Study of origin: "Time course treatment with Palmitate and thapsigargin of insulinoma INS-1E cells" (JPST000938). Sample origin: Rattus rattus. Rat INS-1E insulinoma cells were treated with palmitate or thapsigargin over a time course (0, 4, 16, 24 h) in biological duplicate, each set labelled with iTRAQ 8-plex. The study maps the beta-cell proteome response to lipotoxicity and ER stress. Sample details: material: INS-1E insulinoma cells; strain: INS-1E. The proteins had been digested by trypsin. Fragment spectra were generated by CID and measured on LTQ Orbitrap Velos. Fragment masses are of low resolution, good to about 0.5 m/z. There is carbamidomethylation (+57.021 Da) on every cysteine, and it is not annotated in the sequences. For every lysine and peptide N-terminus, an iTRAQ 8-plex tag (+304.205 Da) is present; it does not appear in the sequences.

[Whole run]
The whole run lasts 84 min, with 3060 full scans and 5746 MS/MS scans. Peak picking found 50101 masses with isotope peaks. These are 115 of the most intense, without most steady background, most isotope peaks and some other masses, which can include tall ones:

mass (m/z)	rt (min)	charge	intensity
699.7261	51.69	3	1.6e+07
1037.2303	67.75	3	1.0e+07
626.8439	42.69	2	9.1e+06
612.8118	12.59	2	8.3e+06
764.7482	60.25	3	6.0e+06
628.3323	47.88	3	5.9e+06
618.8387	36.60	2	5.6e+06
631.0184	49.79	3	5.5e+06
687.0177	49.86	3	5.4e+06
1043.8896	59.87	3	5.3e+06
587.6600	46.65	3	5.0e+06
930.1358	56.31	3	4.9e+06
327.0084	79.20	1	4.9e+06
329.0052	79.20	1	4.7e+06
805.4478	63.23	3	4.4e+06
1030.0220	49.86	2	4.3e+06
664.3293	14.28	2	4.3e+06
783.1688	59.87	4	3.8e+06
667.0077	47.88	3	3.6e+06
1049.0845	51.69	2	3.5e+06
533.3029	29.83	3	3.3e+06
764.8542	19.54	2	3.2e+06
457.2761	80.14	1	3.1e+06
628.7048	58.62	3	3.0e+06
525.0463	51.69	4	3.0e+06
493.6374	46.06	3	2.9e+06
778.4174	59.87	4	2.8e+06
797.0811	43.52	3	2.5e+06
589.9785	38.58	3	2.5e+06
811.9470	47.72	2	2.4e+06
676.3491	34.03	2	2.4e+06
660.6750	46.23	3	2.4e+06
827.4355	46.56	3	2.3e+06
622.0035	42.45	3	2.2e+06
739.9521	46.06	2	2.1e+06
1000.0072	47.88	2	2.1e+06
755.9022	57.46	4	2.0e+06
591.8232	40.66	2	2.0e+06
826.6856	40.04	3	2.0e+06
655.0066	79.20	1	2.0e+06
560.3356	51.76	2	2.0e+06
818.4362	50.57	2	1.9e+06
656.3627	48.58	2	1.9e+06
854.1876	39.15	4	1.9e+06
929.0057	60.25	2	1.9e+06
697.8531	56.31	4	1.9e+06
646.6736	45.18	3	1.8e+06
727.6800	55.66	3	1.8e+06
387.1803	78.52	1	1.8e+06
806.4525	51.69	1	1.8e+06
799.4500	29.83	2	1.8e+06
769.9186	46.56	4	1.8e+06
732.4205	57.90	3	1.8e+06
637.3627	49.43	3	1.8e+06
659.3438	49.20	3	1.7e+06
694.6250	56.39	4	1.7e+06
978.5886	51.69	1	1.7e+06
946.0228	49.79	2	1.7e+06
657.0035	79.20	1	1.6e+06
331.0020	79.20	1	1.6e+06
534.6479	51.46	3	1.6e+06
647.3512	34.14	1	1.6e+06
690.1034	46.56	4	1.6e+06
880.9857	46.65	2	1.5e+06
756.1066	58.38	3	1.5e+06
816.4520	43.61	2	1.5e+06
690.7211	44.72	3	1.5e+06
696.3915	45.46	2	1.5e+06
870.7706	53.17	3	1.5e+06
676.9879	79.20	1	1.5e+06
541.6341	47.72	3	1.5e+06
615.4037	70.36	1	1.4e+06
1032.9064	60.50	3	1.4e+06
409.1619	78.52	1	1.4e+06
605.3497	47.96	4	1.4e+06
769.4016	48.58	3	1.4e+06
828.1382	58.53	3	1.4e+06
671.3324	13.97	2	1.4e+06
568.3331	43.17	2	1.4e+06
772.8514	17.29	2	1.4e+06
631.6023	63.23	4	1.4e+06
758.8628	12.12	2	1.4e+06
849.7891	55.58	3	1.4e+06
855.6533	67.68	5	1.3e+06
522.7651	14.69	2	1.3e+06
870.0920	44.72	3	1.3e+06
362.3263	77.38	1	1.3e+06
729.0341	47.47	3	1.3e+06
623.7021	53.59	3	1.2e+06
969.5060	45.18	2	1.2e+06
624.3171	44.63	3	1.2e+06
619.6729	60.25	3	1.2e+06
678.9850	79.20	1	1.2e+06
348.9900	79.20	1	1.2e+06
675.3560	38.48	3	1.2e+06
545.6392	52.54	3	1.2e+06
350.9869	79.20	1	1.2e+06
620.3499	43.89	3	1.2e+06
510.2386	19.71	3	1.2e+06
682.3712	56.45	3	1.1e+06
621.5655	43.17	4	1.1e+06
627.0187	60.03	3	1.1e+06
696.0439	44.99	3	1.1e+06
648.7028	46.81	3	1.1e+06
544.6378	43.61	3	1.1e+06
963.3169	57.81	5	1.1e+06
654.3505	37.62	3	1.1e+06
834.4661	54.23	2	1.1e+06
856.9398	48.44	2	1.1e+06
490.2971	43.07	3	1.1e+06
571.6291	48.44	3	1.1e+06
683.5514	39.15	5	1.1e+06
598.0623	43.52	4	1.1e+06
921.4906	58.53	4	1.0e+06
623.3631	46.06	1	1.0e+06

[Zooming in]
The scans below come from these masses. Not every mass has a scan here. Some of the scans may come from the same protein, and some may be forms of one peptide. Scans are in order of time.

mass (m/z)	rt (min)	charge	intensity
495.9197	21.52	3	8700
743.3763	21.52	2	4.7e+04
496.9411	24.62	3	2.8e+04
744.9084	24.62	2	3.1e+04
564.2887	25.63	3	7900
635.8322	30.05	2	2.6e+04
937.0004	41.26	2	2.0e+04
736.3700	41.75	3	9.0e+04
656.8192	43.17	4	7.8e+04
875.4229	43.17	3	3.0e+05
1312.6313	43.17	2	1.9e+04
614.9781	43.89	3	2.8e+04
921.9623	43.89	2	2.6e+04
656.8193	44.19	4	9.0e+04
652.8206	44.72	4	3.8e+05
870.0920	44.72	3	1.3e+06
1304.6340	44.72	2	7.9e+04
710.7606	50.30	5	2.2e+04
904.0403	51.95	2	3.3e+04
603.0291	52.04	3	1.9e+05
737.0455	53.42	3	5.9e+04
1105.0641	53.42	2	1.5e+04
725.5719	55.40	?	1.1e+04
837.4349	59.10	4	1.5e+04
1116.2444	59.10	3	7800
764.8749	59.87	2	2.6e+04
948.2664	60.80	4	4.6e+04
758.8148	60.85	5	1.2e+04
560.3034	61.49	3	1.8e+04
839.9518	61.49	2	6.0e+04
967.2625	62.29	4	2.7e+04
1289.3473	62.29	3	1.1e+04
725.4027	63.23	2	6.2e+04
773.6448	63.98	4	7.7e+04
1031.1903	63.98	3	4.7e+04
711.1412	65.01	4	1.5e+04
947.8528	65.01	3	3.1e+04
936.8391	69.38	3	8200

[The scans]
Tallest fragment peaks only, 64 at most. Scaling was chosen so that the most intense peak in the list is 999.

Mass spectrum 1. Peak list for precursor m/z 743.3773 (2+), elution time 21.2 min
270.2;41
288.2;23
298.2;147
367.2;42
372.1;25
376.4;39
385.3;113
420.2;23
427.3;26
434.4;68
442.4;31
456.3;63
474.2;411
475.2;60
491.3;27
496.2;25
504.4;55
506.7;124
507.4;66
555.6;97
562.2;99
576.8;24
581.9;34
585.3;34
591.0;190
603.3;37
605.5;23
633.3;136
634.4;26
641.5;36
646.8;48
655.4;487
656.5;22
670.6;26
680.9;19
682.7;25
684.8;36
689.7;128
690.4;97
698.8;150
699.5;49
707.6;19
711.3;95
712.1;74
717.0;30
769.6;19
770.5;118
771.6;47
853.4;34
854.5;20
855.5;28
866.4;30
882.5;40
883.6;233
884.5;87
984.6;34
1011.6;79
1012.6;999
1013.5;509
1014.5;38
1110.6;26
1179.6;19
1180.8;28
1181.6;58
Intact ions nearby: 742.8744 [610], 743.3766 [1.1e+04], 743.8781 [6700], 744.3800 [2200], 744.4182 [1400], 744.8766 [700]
Explained peaks: y5 at 474.2 | y6 at 603.3 | y8 at 853.4 | y8²⁺ at 427.3 | y10 at 1110.6 | b2 at 504.4 | b3 at 633.3 | b4 at 770.5 | b5 at 883.6 | b6 at 1012.6 | b6²⁺ at 506.7 | b8 at 1180.8 | b8²⁺ at 591.0 | b9²⁺ at 655.4 | y3-H2O at 288.2 | y5-H2O at 456.3 | y6-H2O at 585.3 | a3 at 605.5 | a6 at 984.6 | b7²⁺ or y10²⁺ at 555.6 | y5 iso1 at 475.2 | b3 iso1 at 634.4 | b4 iso1 at 771.6 | y8 iso1 at 854.5 | b5 iso1 at 884.5 | b6 iso1 at 1013.5
Peptide call: AQEHLEPAESA
Confidence in the match: firm
Source protein: Ubiquinone biosynthesis O-methyltransferase, mitochondrial (Coq3, Q63159, Rattus norvegicus)

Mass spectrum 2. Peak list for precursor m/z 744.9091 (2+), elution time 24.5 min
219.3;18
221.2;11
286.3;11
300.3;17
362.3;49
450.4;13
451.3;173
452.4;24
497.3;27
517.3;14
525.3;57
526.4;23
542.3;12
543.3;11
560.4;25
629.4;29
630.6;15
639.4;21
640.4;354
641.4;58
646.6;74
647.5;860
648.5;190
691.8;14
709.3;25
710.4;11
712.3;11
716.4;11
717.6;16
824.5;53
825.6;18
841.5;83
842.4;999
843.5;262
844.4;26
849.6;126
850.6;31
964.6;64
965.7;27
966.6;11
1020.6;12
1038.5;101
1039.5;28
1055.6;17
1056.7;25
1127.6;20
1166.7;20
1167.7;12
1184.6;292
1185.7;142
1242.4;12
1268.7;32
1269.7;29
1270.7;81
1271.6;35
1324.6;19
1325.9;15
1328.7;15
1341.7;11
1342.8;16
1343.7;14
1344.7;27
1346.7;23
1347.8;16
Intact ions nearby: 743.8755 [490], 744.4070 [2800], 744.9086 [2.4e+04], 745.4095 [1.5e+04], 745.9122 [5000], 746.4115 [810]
Explained peaks: y1 at 451.3 | y3 at 647.5 | y5 at 849.6 | y6 at 964.6 | y7 at 1127.6 | b1 at 362.3 | b2 at 525.3 | b3 at 640.4 | b5 at 842.4 | b7 at 1038.5 | y3-H2O at 629.4 | b4-H2O at 709.3 | b5-H2O at 824.5 | a2 at 497.3 | y1 iso1 at 452.4 | b2 iso1 at 526.4 | b3 iso1 at 641.4 | y3 iso1 at 648.5 | b4-H2O iso1 at 710.4 | b5-H2O iso1 at 825.6 | b5 iso1 at 843.5 | y5 iso1 at 850.6 | y6 iso1 at 965.7 | b7 iso1 at 1039.5
Peptide call: GYDSDPVK
Confidence in the match: firm
Source protein: DNA topoisomerase 2-alpha (Top2a, P41516, Rattus norvegicus)

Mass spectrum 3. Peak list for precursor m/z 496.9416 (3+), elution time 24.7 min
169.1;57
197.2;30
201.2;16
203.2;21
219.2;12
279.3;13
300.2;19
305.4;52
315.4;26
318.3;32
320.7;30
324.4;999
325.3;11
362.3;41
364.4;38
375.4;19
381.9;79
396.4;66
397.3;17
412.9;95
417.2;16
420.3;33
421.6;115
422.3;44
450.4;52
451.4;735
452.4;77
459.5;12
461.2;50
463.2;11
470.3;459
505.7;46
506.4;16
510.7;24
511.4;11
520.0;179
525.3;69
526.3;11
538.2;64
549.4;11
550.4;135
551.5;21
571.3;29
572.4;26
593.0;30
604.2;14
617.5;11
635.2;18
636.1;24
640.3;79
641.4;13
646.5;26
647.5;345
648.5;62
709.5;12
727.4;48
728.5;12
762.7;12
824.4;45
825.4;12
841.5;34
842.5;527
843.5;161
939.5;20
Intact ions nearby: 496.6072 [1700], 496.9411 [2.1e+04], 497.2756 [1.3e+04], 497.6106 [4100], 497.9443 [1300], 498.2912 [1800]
Same neutral mass as scan 2, at another charge and at about the same time. Shared peaks include that scan's b1, b2, b3, b5, y1 and y3.
Explained peaks: y1 at 451.4 | y2 at 550.4 | y3 at 647.5 | y3²⁺ at 324.4 | y4²⁺ at 381.9 | b1 at 362.3 | b2 at 525.3 | b3 at 640.3 | b4 at 727.4 | b4²⁺ at 364.4 | b5 at 842.5 | b5²⁺ at 421.6 | b6 at 939.5 | b6²⁺ at 470.3 | b7²⁺ at 520.0 | b5-H2O at 824.4 | b5-H2O²⁺ at 412.9 | y1 iso1 at 452.4 | b2 iso1 at 526.3 | y2 iso1 at 551.5 | b3 iso1 at 641.4 | y3 iso1 at 648.5 | b4 iso1 at 728.5 | b5-H2O iso1 at 825.4 | b5 iso1 at 843.5
Peptide call: GYDSDPVK
Confidence in the match: firm
Source protein: DNA topoisomerase 2-alpha (Top2a, P41516, Rattus norvegicus)

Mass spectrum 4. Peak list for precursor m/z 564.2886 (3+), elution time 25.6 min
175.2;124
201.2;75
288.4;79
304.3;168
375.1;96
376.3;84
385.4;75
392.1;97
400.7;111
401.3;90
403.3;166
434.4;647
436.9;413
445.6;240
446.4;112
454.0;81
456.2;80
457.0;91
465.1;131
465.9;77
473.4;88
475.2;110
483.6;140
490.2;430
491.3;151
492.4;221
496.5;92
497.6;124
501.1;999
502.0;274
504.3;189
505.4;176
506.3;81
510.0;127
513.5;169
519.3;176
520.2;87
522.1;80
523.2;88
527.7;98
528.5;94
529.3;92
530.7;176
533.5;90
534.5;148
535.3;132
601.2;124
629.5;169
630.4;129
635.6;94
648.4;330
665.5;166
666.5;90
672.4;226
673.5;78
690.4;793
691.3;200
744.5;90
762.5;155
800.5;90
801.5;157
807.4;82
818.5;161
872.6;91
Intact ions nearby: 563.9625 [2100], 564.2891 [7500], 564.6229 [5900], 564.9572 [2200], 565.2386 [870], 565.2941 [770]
Explained peaks: no ion series assigned
Peptide call: no peptide assigned

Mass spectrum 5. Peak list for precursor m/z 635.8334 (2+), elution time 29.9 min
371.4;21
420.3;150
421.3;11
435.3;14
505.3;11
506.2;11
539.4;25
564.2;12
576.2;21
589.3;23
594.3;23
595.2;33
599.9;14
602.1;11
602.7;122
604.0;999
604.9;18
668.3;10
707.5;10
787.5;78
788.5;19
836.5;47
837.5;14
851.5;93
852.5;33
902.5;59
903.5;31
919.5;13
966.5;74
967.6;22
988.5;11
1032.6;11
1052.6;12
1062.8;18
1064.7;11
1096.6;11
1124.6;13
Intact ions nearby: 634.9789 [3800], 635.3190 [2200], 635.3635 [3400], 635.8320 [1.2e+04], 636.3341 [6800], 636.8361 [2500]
Explained peaks: y3 at 435.3 | y7 at 851.5 | b1 at 420.3 | b3 at 594.3 | b4 at 707.5 | b5 at 836.5 | b7 at 1096.6 | b3-H2O at 576.2 | b6-NH3 at 966.5 | b1 iso1 at 421.3 | b5 iso1 at 837.5 | y7 iso1 at 852.5 | b6-NH3 iso1 at 967.6
Peptide call: DSSIEM(+15.99)IR
Confidence in the match: good
Source protein: DLG associated protein 5 (Dlgap5, F7F1S0, Rattus norvegicus)

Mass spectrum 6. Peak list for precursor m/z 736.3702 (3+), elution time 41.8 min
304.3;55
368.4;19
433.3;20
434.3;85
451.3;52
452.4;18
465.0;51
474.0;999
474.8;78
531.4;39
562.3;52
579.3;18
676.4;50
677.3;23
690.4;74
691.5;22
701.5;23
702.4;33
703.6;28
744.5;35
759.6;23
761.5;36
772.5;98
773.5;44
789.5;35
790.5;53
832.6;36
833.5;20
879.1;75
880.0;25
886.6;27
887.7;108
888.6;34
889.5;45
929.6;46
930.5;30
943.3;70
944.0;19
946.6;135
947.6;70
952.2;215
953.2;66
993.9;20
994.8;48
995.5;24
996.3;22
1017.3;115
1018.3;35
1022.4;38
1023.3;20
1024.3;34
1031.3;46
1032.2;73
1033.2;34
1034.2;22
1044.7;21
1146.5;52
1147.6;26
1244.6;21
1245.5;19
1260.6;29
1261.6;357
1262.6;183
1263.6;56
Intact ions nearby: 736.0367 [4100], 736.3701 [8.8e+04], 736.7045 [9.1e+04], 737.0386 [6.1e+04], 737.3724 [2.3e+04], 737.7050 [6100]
Explained peaks: y3 at 451.3 | y7 at 946.6 | y7²⁺ at 474.0 | y8²⁺ at 531.4 | y12²⁺ at 759.6 | y14²⁺ at 887.7 | b1 at 434.3 | b2 at 562.3 | b3 at 690.4 | b4 at 761.5 | b5 at 889.5 | b7 at 1146.5 | b8 at 1261.6 | b13²⁺ at 952.2 | b14²⁺ at 1017.3 | y3-H2O at 433.3 | b4-NH3 at 744.5 | y3 iso1 at 452.4 | b3 iso1 at 691.5 | y7 iso1 at 947.6 | b7 iso1 at 1147.6 | b8 iso1 at 1262.6
Peptide call: EQQAQQEDPIERFER
Confidence in the match: firm
Source protein: RAB GTPase activating protein 1 (Rabgap1, D3ZX42, Rattus norvegicus)

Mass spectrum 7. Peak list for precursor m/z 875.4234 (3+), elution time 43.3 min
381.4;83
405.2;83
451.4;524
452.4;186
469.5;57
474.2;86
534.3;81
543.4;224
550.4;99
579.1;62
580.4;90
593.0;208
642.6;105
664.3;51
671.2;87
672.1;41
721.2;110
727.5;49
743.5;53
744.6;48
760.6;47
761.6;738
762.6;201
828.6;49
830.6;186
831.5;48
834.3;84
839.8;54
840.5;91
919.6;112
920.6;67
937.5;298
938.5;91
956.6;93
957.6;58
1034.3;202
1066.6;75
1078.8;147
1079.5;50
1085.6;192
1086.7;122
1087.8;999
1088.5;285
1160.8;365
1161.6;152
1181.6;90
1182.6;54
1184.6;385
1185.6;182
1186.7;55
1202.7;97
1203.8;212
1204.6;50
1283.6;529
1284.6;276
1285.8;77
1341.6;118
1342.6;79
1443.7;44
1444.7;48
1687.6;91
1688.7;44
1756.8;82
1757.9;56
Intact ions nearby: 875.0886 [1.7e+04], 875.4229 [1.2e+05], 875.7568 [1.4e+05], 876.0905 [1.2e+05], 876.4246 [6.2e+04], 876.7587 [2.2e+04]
Explained peaks: y1 at 451.4 | y2 at 550.4 | y3 at 664.3 | y5 at 937.5 | y5²⁺ at 469.5 | y6 at 1066.6 | y7 at 1181.6 | y8 at 1341.6 | y8²⁺ at 671.2 | y9²⁺ at 721.2 | b2 at 580.4 | b3 at 727.5 | b4 at 828.6 | b5 at 956.6 | b6 at 1085.6 | b6²⁺ at 543.4 | b7 at 1184.6 | b7²⁺ at 593.0 | b8 at 1283.6 | b8²⁺ at 642.6 | b9 at 1443.7 | b11 at 1687.6 | b15²⁺ at 1087.8 | y4-NH3 at 760.6 | y5-H2O at 919.6 | y10-H2O²⁺ at 761.6 | b5 iso1 at 957.6 | b6 iso1 at 1086.7 | y7 iso1 at 1182.6 | b7 iso1 at 1185.6 | b8 iso1 at 1284.6 | y8 iso1 at 1342.6 | b9 iso1 at 1444.7 | b11 iso1 at 1688.7
Peptide call: FQM(+15.99)TQEVVCDECP(+15.99)NVK
Confidence in the match: good
Source protein: DnaJ homolog subfamily B member 11 (Dnajb11, Q6TUG0, Rattus norvegicus)

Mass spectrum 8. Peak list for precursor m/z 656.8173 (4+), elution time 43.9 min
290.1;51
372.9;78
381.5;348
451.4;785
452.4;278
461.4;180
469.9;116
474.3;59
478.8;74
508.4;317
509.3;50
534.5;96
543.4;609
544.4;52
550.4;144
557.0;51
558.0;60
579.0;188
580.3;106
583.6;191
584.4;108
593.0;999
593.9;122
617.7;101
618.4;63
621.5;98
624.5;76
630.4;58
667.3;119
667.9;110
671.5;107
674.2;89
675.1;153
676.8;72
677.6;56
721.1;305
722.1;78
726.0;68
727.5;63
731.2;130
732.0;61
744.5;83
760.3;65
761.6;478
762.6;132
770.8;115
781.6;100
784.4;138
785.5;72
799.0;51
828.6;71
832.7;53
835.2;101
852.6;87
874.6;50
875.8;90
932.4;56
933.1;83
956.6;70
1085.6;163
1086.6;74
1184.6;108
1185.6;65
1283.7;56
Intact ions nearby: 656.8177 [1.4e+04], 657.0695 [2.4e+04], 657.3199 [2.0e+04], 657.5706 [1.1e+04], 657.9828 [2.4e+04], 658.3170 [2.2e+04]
Explained peaks: no ion series assigned
Peptide call: no confident match

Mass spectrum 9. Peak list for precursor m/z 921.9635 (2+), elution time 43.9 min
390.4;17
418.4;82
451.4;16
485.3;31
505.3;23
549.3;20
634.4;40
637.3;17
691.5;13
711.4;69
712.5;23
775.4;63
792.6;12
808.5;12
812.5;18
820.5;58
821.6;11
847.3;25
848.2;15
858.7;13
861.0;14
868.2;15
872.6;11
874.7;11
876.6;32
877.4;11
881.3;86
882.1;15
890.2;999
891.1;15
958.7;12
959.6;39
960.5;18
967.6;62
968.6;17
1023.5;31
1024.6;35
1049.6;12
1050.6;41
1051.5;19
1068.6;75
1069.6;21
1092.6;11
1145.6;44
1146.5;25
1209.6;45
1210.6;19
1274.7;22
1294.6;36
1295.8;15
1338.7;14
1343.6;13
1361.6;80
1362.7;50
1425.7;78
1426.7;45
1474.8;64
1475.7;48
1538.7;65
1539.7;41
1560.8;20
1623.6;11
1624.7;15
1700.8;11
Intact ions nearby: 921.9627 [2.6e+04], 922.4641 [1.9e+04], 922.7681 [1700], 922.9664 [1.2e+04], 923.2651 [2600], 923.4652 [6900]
Explained peaks: y4 at 549.3 | y6 at 775.4 | y7 at 876.6 | y8 at 1023.5 | y10 at 1209.6 | y12 at 1425.7 | b1 at 418.4 | b2 at 505.3 | b3 at 634.4 | b5 at 820.5 | b6 at 967.6 | b7 at 1068.6 | b9 at 1294.6 | b7-H2O at 1050.6 | b5 iso1 at 821.6 | y7 iso1 at 877.4 | b6 iso1 at 968.6 | b7-H2O iso1 at 1051.5 | b7 iso1 at 1069.6 | y10 iso1 at 1210.6 | b9 iso1 at 1295.8 | y12 iso1 at 1426.7
Peptide call: LSEGEFTPEM(+15.99)QVR
Confidence in the match: firm
Source protein: ASXL transcriptional regulator 2 (Asxl2, A0A8I5ZR15, Rattus norvegicus)

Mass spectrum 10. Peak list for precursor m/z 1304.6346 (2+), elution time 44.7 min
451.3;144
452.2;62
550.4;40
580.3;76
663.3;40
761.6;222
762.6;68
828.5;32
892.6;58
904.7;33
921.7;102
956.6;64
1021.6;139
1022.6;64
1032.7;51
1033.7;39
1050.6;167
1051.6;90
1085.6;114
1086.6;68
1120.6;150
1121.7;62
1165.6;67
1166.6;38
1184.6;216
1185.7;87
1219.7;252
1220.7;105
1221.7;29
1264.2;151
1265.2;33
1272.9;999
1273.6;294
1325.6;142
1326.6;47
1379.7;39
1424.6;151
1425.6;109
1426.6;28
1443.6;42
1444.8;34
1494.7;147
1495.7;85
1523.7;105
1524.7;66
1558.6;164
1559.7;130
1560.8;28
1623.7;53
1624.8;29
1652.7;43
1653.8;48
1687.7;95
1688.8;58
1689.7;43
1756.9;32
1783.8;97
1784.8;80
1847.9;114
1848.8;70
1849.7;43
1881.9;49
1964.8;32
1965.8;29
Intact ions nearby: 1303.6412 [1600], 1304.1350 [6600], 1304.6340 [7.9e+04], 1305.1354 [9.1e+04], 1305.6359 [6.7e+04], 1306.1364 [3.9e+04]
Relative to scan 7, this peptide measures about 15.99 Da lighter. Recurring here: that scan's b4, b5, b6, b7, b9, b11, y1 and y2. Moved by the same mass, divided by the ion's charge: that scan's y5 to 921.7, y6 to 1050.6, y7 to 1165.6, y8 to 1325.6, y8²⁺ to 663.3.
Explained peaks: y1 at 451.3 | y2 at 550.4 | y4 at 761.6 | y5 at 921.7 | y6 at 1050.6 | y7 at 1165.6 | y8 at 1325.6 | y8²⁺ at 663.3 | y9 at 1424.6 | y10 at 1523.7 | y11 at 1652.7 | y13 at 1881.9 | b2 at 580.3 | b4 at 828.5 | b5 at 956.6 | b6 at 1085.6 | b7 at 1184.6 | b9 at 1443.6 | b10 at 1558.6 | b11 at 1687.7 | b12 at 1847.9 | y5-NH3 at 904.7 | y6-H2O at 1032.7 | y6 iso1 at 1051.6 | b6 iso1 at 1086.6 | b7 iso1 at 1185.7 | y8 iso1 at 1326.6 | y10 iso1 at 1524.7 | b10 iso1 at 1559.7 | y11 iso1 at 1653.8 | b11 iso1 at 1688.8 | b12 iso1 at 1848.8
Peptide call: FQM(+15.99)TQEVVCDECPNVK
Confidence in the match: firm
Source protein: DnaJ homolog subfamily B member 11 (Dnajb11, Q6TUG0, Rattus norvegicus)

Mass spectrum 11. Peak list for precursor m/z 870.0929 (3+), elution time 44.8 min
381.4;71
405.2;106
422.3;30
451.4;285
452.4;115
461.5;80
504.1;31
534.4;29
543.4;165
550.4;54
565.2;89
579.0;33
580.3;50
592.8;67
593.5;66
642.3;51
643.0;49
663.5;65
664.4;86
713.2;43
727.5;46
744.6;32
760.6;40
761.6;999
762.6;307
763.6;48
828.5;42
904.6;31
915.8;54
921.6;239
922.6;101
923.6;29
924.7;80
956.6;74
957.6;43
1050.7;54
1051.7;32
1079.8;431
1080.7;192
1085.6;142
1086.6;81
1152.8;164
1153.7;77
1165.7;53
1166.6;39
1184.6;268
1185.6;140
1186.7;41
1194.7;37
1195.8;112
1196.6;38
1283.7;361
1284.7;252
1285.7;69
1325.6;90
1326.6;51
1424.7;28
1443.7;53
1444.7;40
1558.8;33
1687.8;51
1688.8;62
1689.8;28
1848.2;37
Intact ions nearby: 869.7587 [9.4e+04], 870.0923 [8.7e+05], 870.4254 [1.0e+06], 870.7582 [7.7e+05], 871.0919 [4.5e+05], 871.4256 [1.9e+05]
The same neutral mass as scan 10, in a different charge state and at about the same time. Recurring here: scan 10's y2, y4, y5, y6, y7, y8, y8²⁺ and y9.
Explained peaks: y1 at 451.4 | y2 at 550.4 | y3 at 664.4 | y4 at 761.6 | y4²⁺ at 381.4 | y5 at 921.6 | y5²⁺ at 461.5 | y6 at 1050.7 | y7 at 1165.7 | y8 at 1325.6 | y8²⁺ at 663.5 | y9 at 1424.7 | b2 at 580.3 | b3 at 727.5 | b4 at 828.5 | b5 at 956.6 | b6 at 1085.6 | b6²⁺ at 543.4 | b7 at 1184.6 | b8 at 1283.7 | b8²⁺ at 642.3 | b9 at 1443.7 | b10 at 1558.8 | b11 at 1687.8 | b12²⁺ at 924.7 | b15²⁺ at 1079.8 | y5-NH3 at 904.6 | y5 iso1 at 922.6 | b5 iso1 at 957.6 | y6 iso1 at 1051.7 | b6 iso1 at 1086.6 | b7 iso1 at 1185.6 | b8 iso1 at 1284.7 | y8 iso1 at 1326.6 | b9 iso1 at 1444.7 | b11 iso1 at 1688.8
Peptide call: FQM(+15.99)TQEVVCDECPNVK
Confidence in the match: firm
Source protein: DnaJ homolog subfamily B member 11 (Dnajb11, Q6TUG0, Rattus norvegicus)

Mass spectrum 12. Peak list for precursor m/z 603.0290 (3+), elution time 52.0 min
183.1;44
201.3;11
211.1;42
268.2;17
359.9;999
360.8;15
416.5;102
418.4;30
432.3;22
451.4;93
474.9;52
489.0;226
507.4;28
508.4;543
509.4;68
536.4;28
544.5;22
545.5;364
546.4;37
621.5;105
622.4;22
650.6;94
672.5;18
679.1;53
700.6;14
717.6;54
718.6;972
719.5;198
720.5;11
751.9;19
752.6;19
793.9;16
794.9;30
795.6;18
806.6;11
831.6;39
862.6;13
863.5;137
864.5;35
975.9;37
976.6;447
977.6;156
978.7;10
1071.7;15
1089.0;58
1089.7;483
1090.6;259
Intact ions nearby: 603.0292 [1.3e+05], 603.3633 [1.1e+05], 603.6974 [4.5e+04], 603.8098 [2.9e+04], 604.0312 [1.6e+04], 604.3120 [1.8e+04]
Explained peaks: y1 at 451.4 | y2 at 508.4 | y3 at 621.5 | y4 at 718.6 | y4²⁺ at 359.9 | y5 at 831.6 | y5²⁺ at 416.5 | b1 at 418.4 | b5 at 863.5 | b5²⁺ at 432.3 | b6 at 976.6 | b6²⁺ at 489.0 | b7 at 1089.7 | b7²⁺ at 545.5 | b9²⁺ at 650.6 | b10²⁺ at 679.1 | b7-H2O²⁺ at 536.4 | y2 iso1 at 509.4 | y4 iso1 at 719.5 | b5 iso1 at 864.5 | b6 iso1 at 977.6 | b7 iso1 at 1090.6
Peptide call: LQSDDILPLGK
Confidence in the match: firm
Source protein: ATP-dependent RNA helicase DHX30 (Dhx30, Q5BJS0, Rattus norvegicus)

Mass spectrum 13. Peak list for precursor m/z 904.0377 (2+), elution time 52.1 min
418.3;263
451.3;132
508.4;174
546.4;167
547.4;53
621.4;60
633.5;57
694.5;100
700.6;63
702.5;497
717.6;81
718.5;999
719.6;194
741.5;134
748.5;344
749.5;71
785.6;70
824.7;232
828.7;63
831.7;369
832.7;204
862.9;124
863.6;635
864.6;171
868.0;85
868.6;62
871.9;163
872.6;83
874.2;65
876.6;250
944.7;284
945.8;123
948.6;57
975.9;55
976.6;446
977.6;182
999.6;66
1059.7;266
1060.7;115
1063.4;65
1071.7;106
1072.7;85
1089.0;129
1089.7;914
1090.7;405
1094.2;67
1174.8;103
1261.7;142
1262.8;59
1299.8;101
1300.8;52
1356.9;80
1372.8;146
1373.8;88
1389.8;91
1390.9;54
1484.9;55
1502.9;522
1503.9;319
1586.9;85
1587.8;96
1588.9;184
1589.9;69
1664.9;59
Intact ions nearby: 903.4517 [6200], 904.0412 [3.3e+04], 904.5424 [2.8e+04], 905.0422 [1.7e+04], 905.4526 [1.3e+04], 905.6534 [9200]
Same neutral mass as scan 12, in a different charge state and at about the same time. The peaks in common include that scan's b5, b6, b7, y1, y2, y3, y4 and y5.
Explained peaks: y1 at 451.3 | y2 at 508.4 | y3 at 621.4 | y4 at 718.5 | y5 at 831.7 | y6 at 944.7 | y7 at 1059.7 | y8 at 1174.8 | y9 at 1261.7 | y10 at 1389.8 | b1 at 418.3 | b2 at 546.4 | b3 at 633.5 | b4 at 748.5 | b5 at 863.6 | b6 at 976.6 | b7 at 1089.7 | b9 at 1299.8 | b10 at 1356.9 | y4-H2O at 700.6 | y10-NH3 at 1372.8 | b7-H2O at 1071.7 | a6 at 948.6 | b2 iso1 at 547.4 | y4 iso1 at 719.6 | b4 iso1 at 749.5 | y5 iso1 at 832.7 | b5 iso1 at 864.6 | y6 iso1 at 945.8 | b6 iso1 at 977.6 | y7 iso1 at 1060.7 | b7 iso1 at 1090.7 | y9 iso1 at 1262.8 | b9 iso1 at 1300.8 | y10-NH3 iso1 at 1373.8 | y10 iso1 at 1390.9
Peptide call: LQSDDILPLGK
Confidence in the match: firm
Source protein: ATP-dependent RNA helicase DHX30 (Dhx30, Q5BJS0, Rattus norvegicus)

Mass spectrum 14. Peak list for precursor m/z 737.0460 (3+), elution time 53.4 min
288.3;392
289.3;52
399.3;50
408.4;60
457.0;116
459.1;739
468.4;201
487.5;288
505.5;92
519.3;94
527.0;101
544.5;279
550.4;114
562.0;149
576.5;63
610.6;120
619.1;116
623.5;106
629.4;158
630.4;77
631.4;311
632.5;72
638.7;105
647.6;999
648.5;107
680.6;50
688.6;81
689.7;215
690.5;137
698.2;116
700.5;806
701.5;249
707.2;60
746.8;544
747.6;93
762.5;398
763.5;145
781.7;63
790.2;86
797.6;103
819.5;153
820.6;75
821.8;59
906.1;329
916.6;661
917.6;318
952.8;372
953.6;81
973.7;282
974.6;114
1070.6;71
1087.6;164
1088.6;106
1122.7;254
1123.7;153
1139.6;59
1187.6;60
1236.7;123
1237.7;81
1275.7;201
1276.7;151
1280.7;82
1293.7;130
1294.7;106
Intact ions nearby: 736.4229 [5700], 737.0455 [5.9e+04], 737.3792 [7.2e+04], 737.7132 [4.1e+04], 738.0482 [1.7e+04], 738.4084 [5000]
Explained peaks: y2 at 288.3 | y4 at 550.4 | y6 at 762.5 | y7 at 819.5 | y8 at 916.6 | y8²⁺ at 459.1 | y9 at 973.7 | y9²⁺ at 487.5 | y10 at 1087.6 | y10²⁺ at 544.5 | y13²⁺ at 698.2 | y14²⁺ at 746.8 | y15²⁺ at 790.2 | b1 at 468.4 | b2 at 631.4 | b4²⁺ at 408.4 | b5²⁺ at 457.0 | b6²⁺ at 505.5 | b7 at 1122.7 | b7²⁺ at 562.0 | b8 at 1236.7 | b8²⁺ at 619.1 | b9 at 1293.7 | b9²⁺ at 647.6 | y10-NH3 at 1070.6 | y12-NH3 at 1280.7 | b3-H2O at 700.5 | b4-H2O at 797.6 | b15-H2O²⁺ at 952.8 | b2 iso1 at 632.5 | b3-H2O iso1 at 701.5 | y6 iso1 at 763.5 | y7 iso1 at 820.6 | y8 iso1 at 917.6 | y9 iso1 at 974.6 | y10 iso1 at 1088.6 | b7 iso1 at 1123.7 | b8 iso1 at 1237.7 | b9 iso1 at 1294.7
Peptide call: YYSPPPINGPGPDFDLR
Confidence in the match: firm
Source protein: Decapping and exoribonuclease protein (Dxo, Q6MG77, Rattus norvegicus)

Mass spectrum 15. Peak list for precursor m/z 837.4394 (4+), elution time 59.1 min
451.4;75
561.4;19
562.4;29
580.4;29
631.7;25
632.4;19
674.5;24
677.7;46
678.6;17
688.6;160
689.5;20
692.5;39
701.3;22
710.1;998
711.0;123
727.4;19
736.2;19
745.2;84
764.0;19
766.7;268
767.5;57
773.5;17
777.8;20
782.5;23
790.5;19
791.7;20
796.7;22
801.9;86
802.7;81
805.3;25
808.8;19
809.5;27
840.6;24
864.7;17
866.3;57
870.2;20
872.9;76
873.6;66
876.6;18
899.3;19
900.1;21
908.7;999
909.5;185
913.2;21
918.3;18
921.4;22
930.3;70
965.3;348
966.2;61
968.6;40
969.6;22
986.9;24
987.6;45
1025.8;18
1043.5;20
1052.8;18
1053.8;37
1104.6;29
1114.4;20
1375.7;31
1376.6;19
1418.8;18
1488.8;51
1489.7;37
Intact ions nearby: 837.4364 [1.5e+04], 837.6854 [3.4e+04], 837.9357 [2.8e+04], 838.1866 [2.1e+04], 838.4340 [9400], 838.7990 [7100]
Explained peaks: y1 at 451.4 | y3 at 692.5 | y9²⁺ at 710.1 | y10²⁺ at 766.7 | y11²⁺ at 801.9 | y12²⁺ at 866.3 | y13²⁺ at 930.3 | y14²⁺ at 986.9 | b5 at 987.6 | b8 at 1375.7 | b8²⁺ at 688.6 | b9 at 1488.8 | b9²⁺ at 745.2 | b11²⁺ at 872.9 | b12²⁺ at 908.7 | b13²⁺ at 965.3 | y2-NH3 at 562.4 | y3-H2O at 674.5 | b8 iso1 at 1376.6 | b9 iso1 at 1489.7
Peptide call: ENEFYM(+15.99)QLLQQALPPEQQM(+15.99)LQK
Confidence in the match: firm
Source protein: Macoilin (Maco1, Q4V7D3, Rattus norvegicus)

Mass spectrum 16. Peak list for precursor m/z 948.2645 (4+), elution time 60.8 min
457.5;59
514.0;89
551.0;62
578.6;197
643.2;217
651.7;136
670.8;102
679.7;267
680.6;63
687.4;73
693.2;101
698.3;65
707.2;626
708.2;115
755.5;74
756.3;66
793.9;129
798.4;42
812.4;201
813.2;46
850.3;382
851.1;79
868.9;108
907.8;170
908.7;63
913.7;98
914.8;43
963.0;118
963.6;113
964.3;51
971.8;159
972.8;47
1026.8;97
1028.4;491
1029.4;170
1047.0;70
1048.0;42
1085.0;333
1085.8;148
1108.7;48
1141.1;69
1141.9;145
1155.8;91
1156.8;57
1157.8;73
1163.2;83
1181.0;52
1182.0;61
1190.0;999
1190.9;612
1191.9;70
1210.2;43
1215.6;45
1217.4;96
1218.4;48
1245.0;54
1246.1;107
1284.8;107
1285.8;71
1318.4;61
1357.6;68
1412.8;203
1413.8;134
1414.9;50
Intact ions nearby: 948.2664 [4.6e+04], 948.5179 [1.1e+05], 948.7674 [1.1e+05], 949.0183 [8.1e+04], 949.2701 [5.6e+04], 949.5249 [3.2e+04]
Explained peaks: y8²⁺ at 551.0 | y10 at 1357.6 | y13²⁺ at 850.3 | y14²⁺ at 907.8 | y15²⁺ at 971.8 | y16²⁺ at 1028.4 | y17²⁺ at 1085.0 | y18²⁺ at 1141.1 | y19²⁺ at 1190.0 | y21²⁺ at 1318.4 | b5 at 913.7 | b5²⁺ at 457.5 | b6 at 1026.8 | b6²⁺ at 514.0 | b7 at 1155.8 | b7²⁺ at 578.6 | b8 at 1284.8 | b8²⁺ at 643.2 | b9 at 1412.8 | b9²⁺ at 707.2 | b11²⁺ at 812.4 | b12²⁺ at 868.9 | b18²⁺ at 1217.4 | y6-H2O at 798.4 | b5 iso1 at 914.8 | b7 iso1 at 1156.8 | b8 iso1 at 1285.8 | b9 iso1 at 1413.8
Peptide call: ERPLLLEEQPLLLQDLLDQERQEQQQQR
Confidence in the match: firm
Source protein: [histone H3]-lysine(4) N-methyltransferase (Kmt2c, A0ABK0LYY3, Rattus norvegicus)

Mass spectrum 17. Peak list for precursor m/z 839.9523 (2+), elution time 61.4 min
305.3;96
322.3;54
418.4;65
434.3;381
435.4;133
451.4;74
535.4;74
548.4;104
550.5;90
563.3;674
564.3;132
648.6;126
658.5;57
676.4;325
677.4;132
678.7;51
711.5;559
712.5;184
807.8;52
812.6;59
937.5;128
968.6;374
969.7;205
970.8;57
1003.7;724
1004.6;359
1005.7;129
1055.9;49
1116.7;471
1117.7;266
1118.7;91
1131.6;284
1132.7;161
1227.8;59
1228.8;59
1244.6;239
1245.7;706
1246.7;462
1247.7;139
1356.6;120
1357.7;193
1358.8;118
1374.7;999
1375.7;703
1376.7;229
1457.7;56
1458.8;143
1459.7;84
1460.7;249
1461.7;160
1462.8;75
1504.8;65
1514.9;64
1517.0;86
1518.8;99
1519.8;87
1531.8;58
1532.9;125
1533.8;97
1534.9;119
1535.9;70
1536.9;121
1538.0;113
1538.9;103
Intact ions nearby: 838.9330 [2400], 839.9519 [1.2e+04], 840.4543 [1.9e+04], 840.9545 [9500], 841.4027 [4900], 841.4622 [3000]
Explained peaks: y2 at 322.3 | y3 at 435.4 | y4 at 548.4 | y5 at 711.5 | y7 at 1003.7 | y8 at 1116.7 | y9 at 1245.7 | b1 at 434.3 | b2 at 563.3 | b3 at 676.4 | b5 at 968.6 | b6 at 1131.6 | b7 at 1244.6 | b8 at 1357.7 | b9 at 1504.8 | y2-NH3 at 305.3 | y3-NH3 at 418.4 | y9-H2O at 1227.8 | y9-NH3 at 1228.8 | b3-H2O at 658.5 | a2 at 535.4 | a3 at 648.6 | b2 iso1 at 564.3 | b3 iso1 at 677.4 | y5 iso1 at 712.5 | b5 iso1 at 969.7 | y7 iso1 at 1004.6 | y8 iso1 at 1117.7 | b6 iso1 at 1132.7 | y9 iso1 at 1246.7 | b8 iso1 at 1358.8
Peptide call: EEIYEYIIFR
Confidence in the match: firm
Source protein: LSM family member 14B (Lsm14b, A0A0G2JZY0, Rattus norvegicus)

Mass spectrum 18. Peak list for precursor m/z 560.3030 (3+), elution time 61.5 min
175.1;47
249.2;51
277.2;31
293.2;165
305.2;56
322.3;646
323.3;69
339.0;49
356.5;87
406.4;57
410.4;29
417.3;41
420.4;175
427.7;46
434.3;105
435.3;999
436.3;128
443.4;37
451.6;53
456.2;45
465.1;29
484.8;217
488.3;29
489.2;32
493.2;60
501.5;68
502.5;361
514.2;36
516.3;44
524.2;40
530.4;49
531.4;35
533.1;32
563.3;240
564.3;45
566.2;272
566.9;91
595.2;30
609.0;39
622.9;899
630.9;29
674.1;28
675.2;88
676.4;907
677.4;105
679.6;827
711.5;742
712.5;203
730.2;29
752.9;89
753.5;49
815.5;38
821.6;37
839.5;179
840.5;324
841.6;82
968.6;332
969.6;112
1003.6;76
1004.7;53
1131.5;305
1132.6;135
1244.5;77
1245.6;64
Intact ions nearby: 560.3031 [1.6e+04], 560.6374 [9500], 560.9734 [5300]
Same neutral mass as scan 17, at another charge and at about the same time. The peaks in common include that scan's b2, b3, b5, b6, y2, y3, y5 and y7.
Explained peaks: y1 at 175.1 | y2 at 322.3 | y3 at 435.3 | y5 at 711.5 | y5²⁺ at 356.5 | y6 at 840.5 | y7 at 1003.6 | y7²⁺ at 502.5 | b1 at 434.3 | b2 at 563.3 | b3 at 676.4 | b4 at 839.5 | b4²⁺ at 420.4 | b5 at 968.6 | b5²⁺ at 484.8 | b6 at 1131.5 | b6²⁺ at 566.2 | b7²⁺ at 622.9 | b8²⁺ at 679.6 | b9²⁺ at 752.9 | y2-NH3 at 305.2 | y3-H2O at 417.3 | y4-H2O at 530.4 | b4-H2O at 821.6 | a1 at 406.4 | y3 iso1 at 436.3 | b2 iso1 at 564.3 | b3 iso1 at 677.4 | y5 iso1 at 712.5 | y6 iso1 at 841.6 | b5 iso1 at 969.6 | y7 iso1 at 1004.7 | b6 iso1 at 1132.6
Peptide call: EEIYEYIIFR
Confidence in the match: firm
Source protein: LSM family member 14B (Lsm14b, A0A0G2JZY0, Rattus norvegicus)

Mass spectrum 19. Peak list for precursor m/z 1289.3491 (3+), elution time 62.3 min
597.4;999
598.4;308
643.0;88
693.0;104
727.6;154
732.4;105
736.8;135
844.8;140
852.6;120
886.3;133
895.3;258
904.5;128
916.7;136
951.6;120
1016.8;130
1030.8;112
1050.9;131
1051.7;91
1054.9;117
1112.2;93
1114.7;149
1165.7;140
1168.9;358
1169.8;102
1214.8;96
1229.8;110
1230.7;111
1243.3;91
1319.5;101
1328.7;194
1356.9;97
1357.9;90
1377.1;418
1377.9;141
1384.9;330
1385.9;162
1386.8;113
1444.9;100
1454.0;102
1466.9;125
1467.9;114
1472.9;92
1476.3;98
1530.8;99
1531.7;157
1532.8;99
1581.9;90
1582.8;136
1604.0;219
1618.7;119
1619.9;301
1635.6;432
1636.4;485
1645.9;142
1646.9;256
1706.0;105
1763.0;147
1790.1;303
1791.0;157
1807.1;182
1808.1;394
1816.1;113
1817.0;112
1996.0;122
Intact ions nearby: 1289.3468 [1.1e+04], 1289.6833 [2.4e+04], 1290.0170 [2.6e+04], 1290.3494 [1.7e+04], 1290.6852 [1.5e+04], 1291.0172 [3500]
Explained peaks: y5 at 597.4 | y8 at 916.7 | y10 at 1114.7 | y11 at 1229.8 | y12 at 1328.7 | y14 at 1530.8 | y15 at 1645.9 | y17 at 1816.1 | y19²⁺ at 1030.8 | b8 at 1214.8 | b10 at 1384.9 | b10²⁺ at 693.0 | b11²⁺ at 736.8 | b13 at 1706.0 | b14 at 1807.1 | b17²⁺ at 1054.9 | b19²⁺ at 1168.9 | b22²⁺ at 1319.5 | b23²⁺ at 1377.1 | b25²⁺ at 1476.3 | b28²⁺ at 1635.6 | b31²⁺ at 1790.1 | b11-H2O at 1454.0 | b25-H2O²⁺ at 1466.9 | a10 at 1356.9 | y5 iso1 at 598.4 | b10 iso1 at 1385.9 | y17 iso1 at 1817.0
Peptide call: QLSRPLSQAVSFSTPFGLDSDVDVVM(+15.99)GDPVLLR
Confidence in the match: firm
Source protein: Calmodulin regulated spectrin-associated protein family, member 3 (Camsap3, A0A8I6AHT4, Rattus norvegicus)

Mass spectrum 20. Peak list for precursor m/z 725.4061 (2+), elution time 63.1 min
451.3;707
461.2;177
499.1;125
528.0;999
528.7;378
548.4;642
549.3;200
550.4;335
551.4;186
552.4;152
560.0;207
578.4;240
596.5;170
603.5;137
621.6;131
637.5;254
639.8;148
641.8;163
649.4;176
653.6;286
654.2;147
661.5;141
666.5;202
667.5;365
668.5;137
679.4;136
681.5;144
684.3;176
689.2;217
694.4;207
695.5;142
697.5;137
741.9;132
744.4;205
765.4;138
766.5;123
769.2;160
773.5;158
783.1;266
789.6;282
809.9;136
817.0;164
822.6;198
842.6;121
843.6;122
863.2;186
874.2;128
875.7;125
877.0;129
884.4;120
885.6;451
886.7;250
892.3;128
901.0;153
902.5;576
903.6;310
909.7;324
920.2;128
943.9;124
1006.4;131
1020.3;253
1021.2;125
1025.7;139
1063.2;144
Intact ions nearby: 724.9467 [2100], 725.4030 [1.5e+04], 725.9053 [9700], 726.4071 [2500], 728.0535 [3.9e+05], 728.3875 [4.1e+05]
Explained peaks: no ion series assigned
Peptide call: no reliable match

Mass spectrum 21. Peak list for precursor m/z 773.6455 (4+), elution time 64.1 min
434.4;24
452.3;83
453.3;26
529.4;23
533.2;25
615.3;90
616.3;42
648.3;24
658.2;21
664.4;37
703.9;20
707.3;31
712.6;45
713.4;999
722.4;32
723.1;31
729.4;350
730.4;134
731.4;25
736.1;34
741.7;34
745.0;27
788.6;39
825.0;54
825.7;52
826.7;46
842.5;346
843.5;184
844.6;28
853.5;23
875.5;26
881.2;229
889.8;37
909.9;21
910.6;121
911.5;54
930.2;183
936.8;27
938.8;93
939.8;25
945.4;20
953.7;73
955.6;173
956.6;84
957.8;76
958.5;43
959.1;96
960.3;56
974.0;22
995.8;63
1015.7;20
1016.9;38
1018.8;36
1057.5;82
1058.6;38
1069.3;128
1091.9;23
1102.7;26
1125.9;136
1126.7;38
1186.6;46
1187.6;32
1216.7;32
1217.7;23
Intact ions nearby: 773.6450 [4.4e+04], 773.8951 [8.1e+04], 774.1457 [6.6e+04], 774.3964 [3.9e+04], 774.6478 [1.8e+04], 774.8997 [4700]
Explained peaks: y3 at 452.3 | y4 at 615.3 | y5 at 729.4 | y6 at 842.5 | y7 at 955.6 | y8 at 1102.7 | y9 at 1216.7 | y10²⁺ at 825.0 | y12²⁺ at 953.7 | b3 at 648.3 | b5 at 910.6 | b6 at 1057.5 | b7 at 1186.6 | b10²⁺ at 938.8 | b12²⁺ at 1069.3 | b13²⁺ at 1125.9 | b9-H2O²⁺ at 713.4 | y3 iso1 at 453.3 | y4 iso1 at 616.3 | y5 iso1 at 730.4 | y6 iso1 at 843.5 | b5 iso1 at 911.5 | y7 iso1 at 956.6 | b6 iso1 at 1058.6 | b7 iso1 at 1187.6 | y9 iso1 at 1217.7
Peptide call: EVDDFFEQEKNFLINYYNR
Confidence in the match: firm
Source protein: Sorting nexin-5 (Snx5, B1H267, Rattus norvegicus)

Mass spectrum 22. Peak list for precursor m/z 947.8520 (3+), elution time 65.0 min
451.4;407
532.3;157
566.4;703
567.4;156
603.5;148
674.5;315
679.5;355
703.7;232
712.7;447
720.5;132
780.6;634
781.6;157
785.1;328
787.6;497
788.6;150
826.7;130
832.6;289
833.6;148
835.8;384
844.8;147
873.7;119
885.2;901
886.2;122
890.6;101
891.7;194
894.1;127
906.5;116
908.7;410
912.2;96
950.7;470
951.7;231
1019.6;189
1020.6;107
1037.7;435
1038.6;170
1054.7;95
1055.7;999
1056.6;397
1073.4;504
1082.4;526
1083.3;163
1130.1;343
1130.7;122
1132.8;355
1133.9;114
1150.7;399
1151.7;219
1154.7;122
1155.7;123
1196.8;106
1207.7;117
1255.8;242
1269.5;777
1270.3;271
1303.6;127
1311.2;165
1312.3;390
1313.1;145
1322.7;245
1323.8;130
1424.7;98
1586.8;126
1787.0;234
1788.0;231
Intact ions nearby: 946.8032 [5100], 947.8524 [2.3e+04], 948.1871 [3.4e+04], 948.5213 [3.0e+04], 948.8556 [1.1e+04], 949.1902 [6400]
Explained peaks: y1 at 451.4 | y2 at 566.4 | y3 at 679.5 | y4 at 780.6 | y5 at 908.7 | y6 at 1055.7 | y7 at 1154.7 | y8 at 1255.8 | y18²⁺ at 1155.7 | b2 at 532.3 | b3 at 603.5 | b4 at 674.5 | b5 at 787.6 | b6 at 950.7 | b7 at 1037.7 | b8 at 1150.7 | b9 at 1207.7 | b10 at 1322.7 | b11²⁺ at 712.7 | b13²⁺ at 844.8 | b14 at 1787.0 | b17²⁺ at 1082.4 | y5-H2O at 890.6 | y5-NH3 at 891.7 | b11-H2O²⁺ at 703.7 | b12-H2O²⁺ at 785.1 | b13-H2O²⁺ at 835.8 | b14-H2O²⁺ at 885.2 | b17-H2O²⁺ at 1073.4 | b14²⁺ or y13-H2O²⁺ at 894.1 | y2 iso1 at 567.4 | y4 iso1 at 781.6 | b5 iso1 at 788.6 | b6 iso1 at 951.7 | b7 iso1 at 1038.6 | y6 iso1 at 1056.6 | b8 iso1 at 1151.7 | b10 iso1 at 1323.8 | b14 iso1 at 1788.0
Peptide call: NLAALYSIGDTYTVFQTLDK
Confidence in the match: firm
Source protein: HEAT repeat containing 5B (Heatr5b, A0ABK0LGW6, Rattus norvegicus)

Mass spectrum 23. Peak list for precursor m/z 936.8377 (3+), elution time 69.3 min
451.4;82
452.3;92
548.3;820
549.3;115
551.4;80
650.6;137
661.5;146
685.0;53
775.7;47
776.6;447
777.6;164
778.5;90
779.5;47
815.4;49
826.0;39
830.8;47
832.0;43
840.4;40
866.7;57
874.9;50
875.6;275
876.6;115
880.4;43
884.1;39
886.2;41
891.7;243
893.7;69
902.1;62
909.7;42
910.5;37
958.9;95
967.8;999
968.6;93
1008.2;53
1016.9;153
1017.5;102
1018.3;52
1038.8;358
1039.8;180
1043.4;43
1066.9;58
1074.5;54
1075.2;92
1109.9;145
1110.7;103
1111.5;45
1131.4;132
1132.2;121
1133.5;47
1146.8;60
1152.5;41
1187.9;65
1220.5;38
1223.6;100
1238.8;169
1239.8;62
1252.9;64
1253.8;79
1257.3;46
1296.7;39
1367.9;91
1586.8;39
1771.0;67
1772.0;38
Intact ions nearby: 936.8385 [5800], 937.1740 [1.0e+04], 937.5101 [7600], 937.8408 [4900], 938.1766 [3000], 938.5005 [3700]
Explained peaks: y1 at 451.4 | y2 at 548.3 | y3 at 661.5 | y4 at 776.6 | y5 at 875.6 | y8 at 1223.6 | b1 at 452.3 | b2 at 551.4 | b3 at 650.6 | b5 at 891.7 | b7 at 1109.9 | b8 at 1238.8 | b9 at 1367.9 | b13²⁺ at 967.8 | b14²⁺ at 1016.9 | b15²⁺ at 1074.5 | b16²⁺ at 1131.4 | y6 or b6 at 1038.8 | y2 iso1 at 549.3 | y4 iso1 at 777.6 | y5 iso1 at 876.6 | b7 iso1 at 1110.7 | b8 iso1 at 1239.8
Peptide call: FVVQLFAEEW(+31.99)GQYVDLPK
Confidence in the match: good
Source protein: Isochorismatase domain-containing protein 1 (Isoc1, Q6I7R3, Rattus norvegicus)

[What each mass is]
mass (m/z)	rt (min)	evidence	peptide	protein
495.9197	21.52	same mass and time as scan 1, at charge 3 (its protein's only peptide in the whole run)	AQEHLEPAESA	Coq3 (rests on one peptide)
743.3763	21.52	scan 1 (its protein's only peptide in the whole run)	AQEHLEPAESA	Coq3 (rests on one peptide)
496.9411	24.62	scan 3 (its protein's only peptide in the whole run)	GYDSDPVK	Top2a (rests on one peptide)
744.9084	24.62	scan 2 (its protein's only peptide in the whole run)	GYDSDPVK	Top2a (rests on one peptide)
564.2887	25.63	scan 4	unassigned	-
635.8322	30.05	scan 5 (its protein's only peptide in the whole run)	DSSIEM(+15.99)IR	Dlgap5 (rests on one peptide)
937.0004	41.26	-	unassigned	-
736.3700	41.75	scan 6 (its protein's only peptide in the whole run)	EQQAQQEDPIERFER	Rabgap1 (rests on one peptide)
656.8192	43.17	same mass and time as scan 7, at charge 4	FQM(+15.99)TQEVVCDECP(+15.99)NVK	Dnajb11
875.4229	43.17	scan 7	FQM(+15.99)TQEVVCDECP(+15.99)NVK	Dnajb11
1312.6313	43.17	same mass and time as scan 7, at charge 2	FQM(+15.99)TQEVVCDECP(+15.99)NVK	Dnajb11
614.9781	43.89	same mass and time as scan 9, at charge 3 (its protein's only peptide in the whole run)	LSEGEFTPEM(+15.99)QVR	Asxl2 (rests on one peptide)
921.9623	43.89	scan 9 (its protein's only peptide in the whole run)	LSEGEFTPEM(+15.99)QVR	Asxl2 (rests on one peptide)
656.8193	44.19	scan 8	unassigned	-
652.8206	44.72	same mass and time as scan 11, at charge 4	FQM(+15.99)TQEVVCDECPNVK	Dnajb11
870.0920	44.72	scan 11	FQM(+15.99)TQEVVCDECPNVK	Dnajb11
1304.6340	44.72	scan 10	FQM(+15.99)TQEVVCDECPNVK	Dnajb11
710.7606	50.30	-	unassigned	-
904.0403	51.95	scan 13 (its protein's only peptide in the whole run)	LQSDDILPLGK	Dhx30 (rests on one peptide)
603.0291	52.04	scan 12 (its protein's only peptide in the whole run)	LQSDDILPLGK	Dhx30 (rests on one peptide)
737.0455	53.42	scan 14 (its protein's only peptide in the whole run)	YYSPPPINGPGPDFDLR	Dxo (rests on one peptide)
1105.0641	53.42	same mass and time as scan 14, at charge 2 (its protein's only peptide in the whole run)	YYSPPPINGPGPDFDLR	Dxo (rests on one peptide)
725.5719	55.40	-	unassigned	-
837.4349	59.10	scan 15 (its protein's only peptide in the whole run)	ENEFYM(+15.99)QLLQQALPPEQQM(+15.99)LQK	Maco1 (rests on one peptide)
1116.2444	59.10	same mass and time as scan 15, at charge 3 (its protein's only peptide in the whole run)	ENEFYM(+15.99)QLLQQALPPEQQM(+15.99)LQK	Maco1 (rests on one peptide)
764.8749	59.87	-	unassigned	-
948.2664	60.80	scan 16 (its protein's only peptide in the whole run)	ERPLLLEEQPLLLQDLLDQERQEQQQQR	Kmt2c (rests on one peptide)
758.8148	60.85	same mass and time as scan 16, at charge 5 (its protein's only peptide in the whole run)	ERPLLLEEQPLLLQDLLDQERQEQQQQR	Kmt2c (rests on one peptide)
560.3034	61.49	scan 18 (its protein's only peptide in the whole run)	EEIYEYIIFR	Lsm14b (rests on one peptide)
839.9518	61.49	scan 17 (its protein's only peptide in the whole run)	EEIYEYIIFR	Lsm14b (rests on one peptide)
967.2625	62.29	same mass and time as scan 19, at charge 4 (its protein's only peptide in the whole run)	QLSRPLSQAVSFSTPFGLDSDVDVVM(+15.99)GDPVLLR	Camsap3 (rests on one peptide)
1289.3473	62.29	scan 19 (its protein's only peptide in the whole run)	QLSRPLSQAVSFSTPFGLDSDVDVVM(+15.99)GDPVLLR	Camsap3 (rests on one peptide)
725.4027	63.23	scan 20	unassigned	-
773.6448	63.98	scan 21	EVDDFFEQEKNFLINYYNR	Snx5
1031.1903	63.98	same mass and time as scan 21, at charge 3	EVDDFFEQEKNFLINYYNR	Snx5
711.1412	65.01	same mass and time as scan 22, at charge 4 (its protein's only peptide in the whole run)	NLAALYSIGDTYTVFQTLDK	Heatr5b (rests on one peptide)
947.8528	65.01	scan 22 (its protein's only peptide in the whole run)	NLAALYSIGDTYTVFQTLDK	Heatr5b (rests on one peptide)
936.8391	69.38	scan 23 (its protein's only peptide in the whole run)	FVVQLFAEEW(+31.99)GQYVDLPK	Isoc1 (rests on one peptide)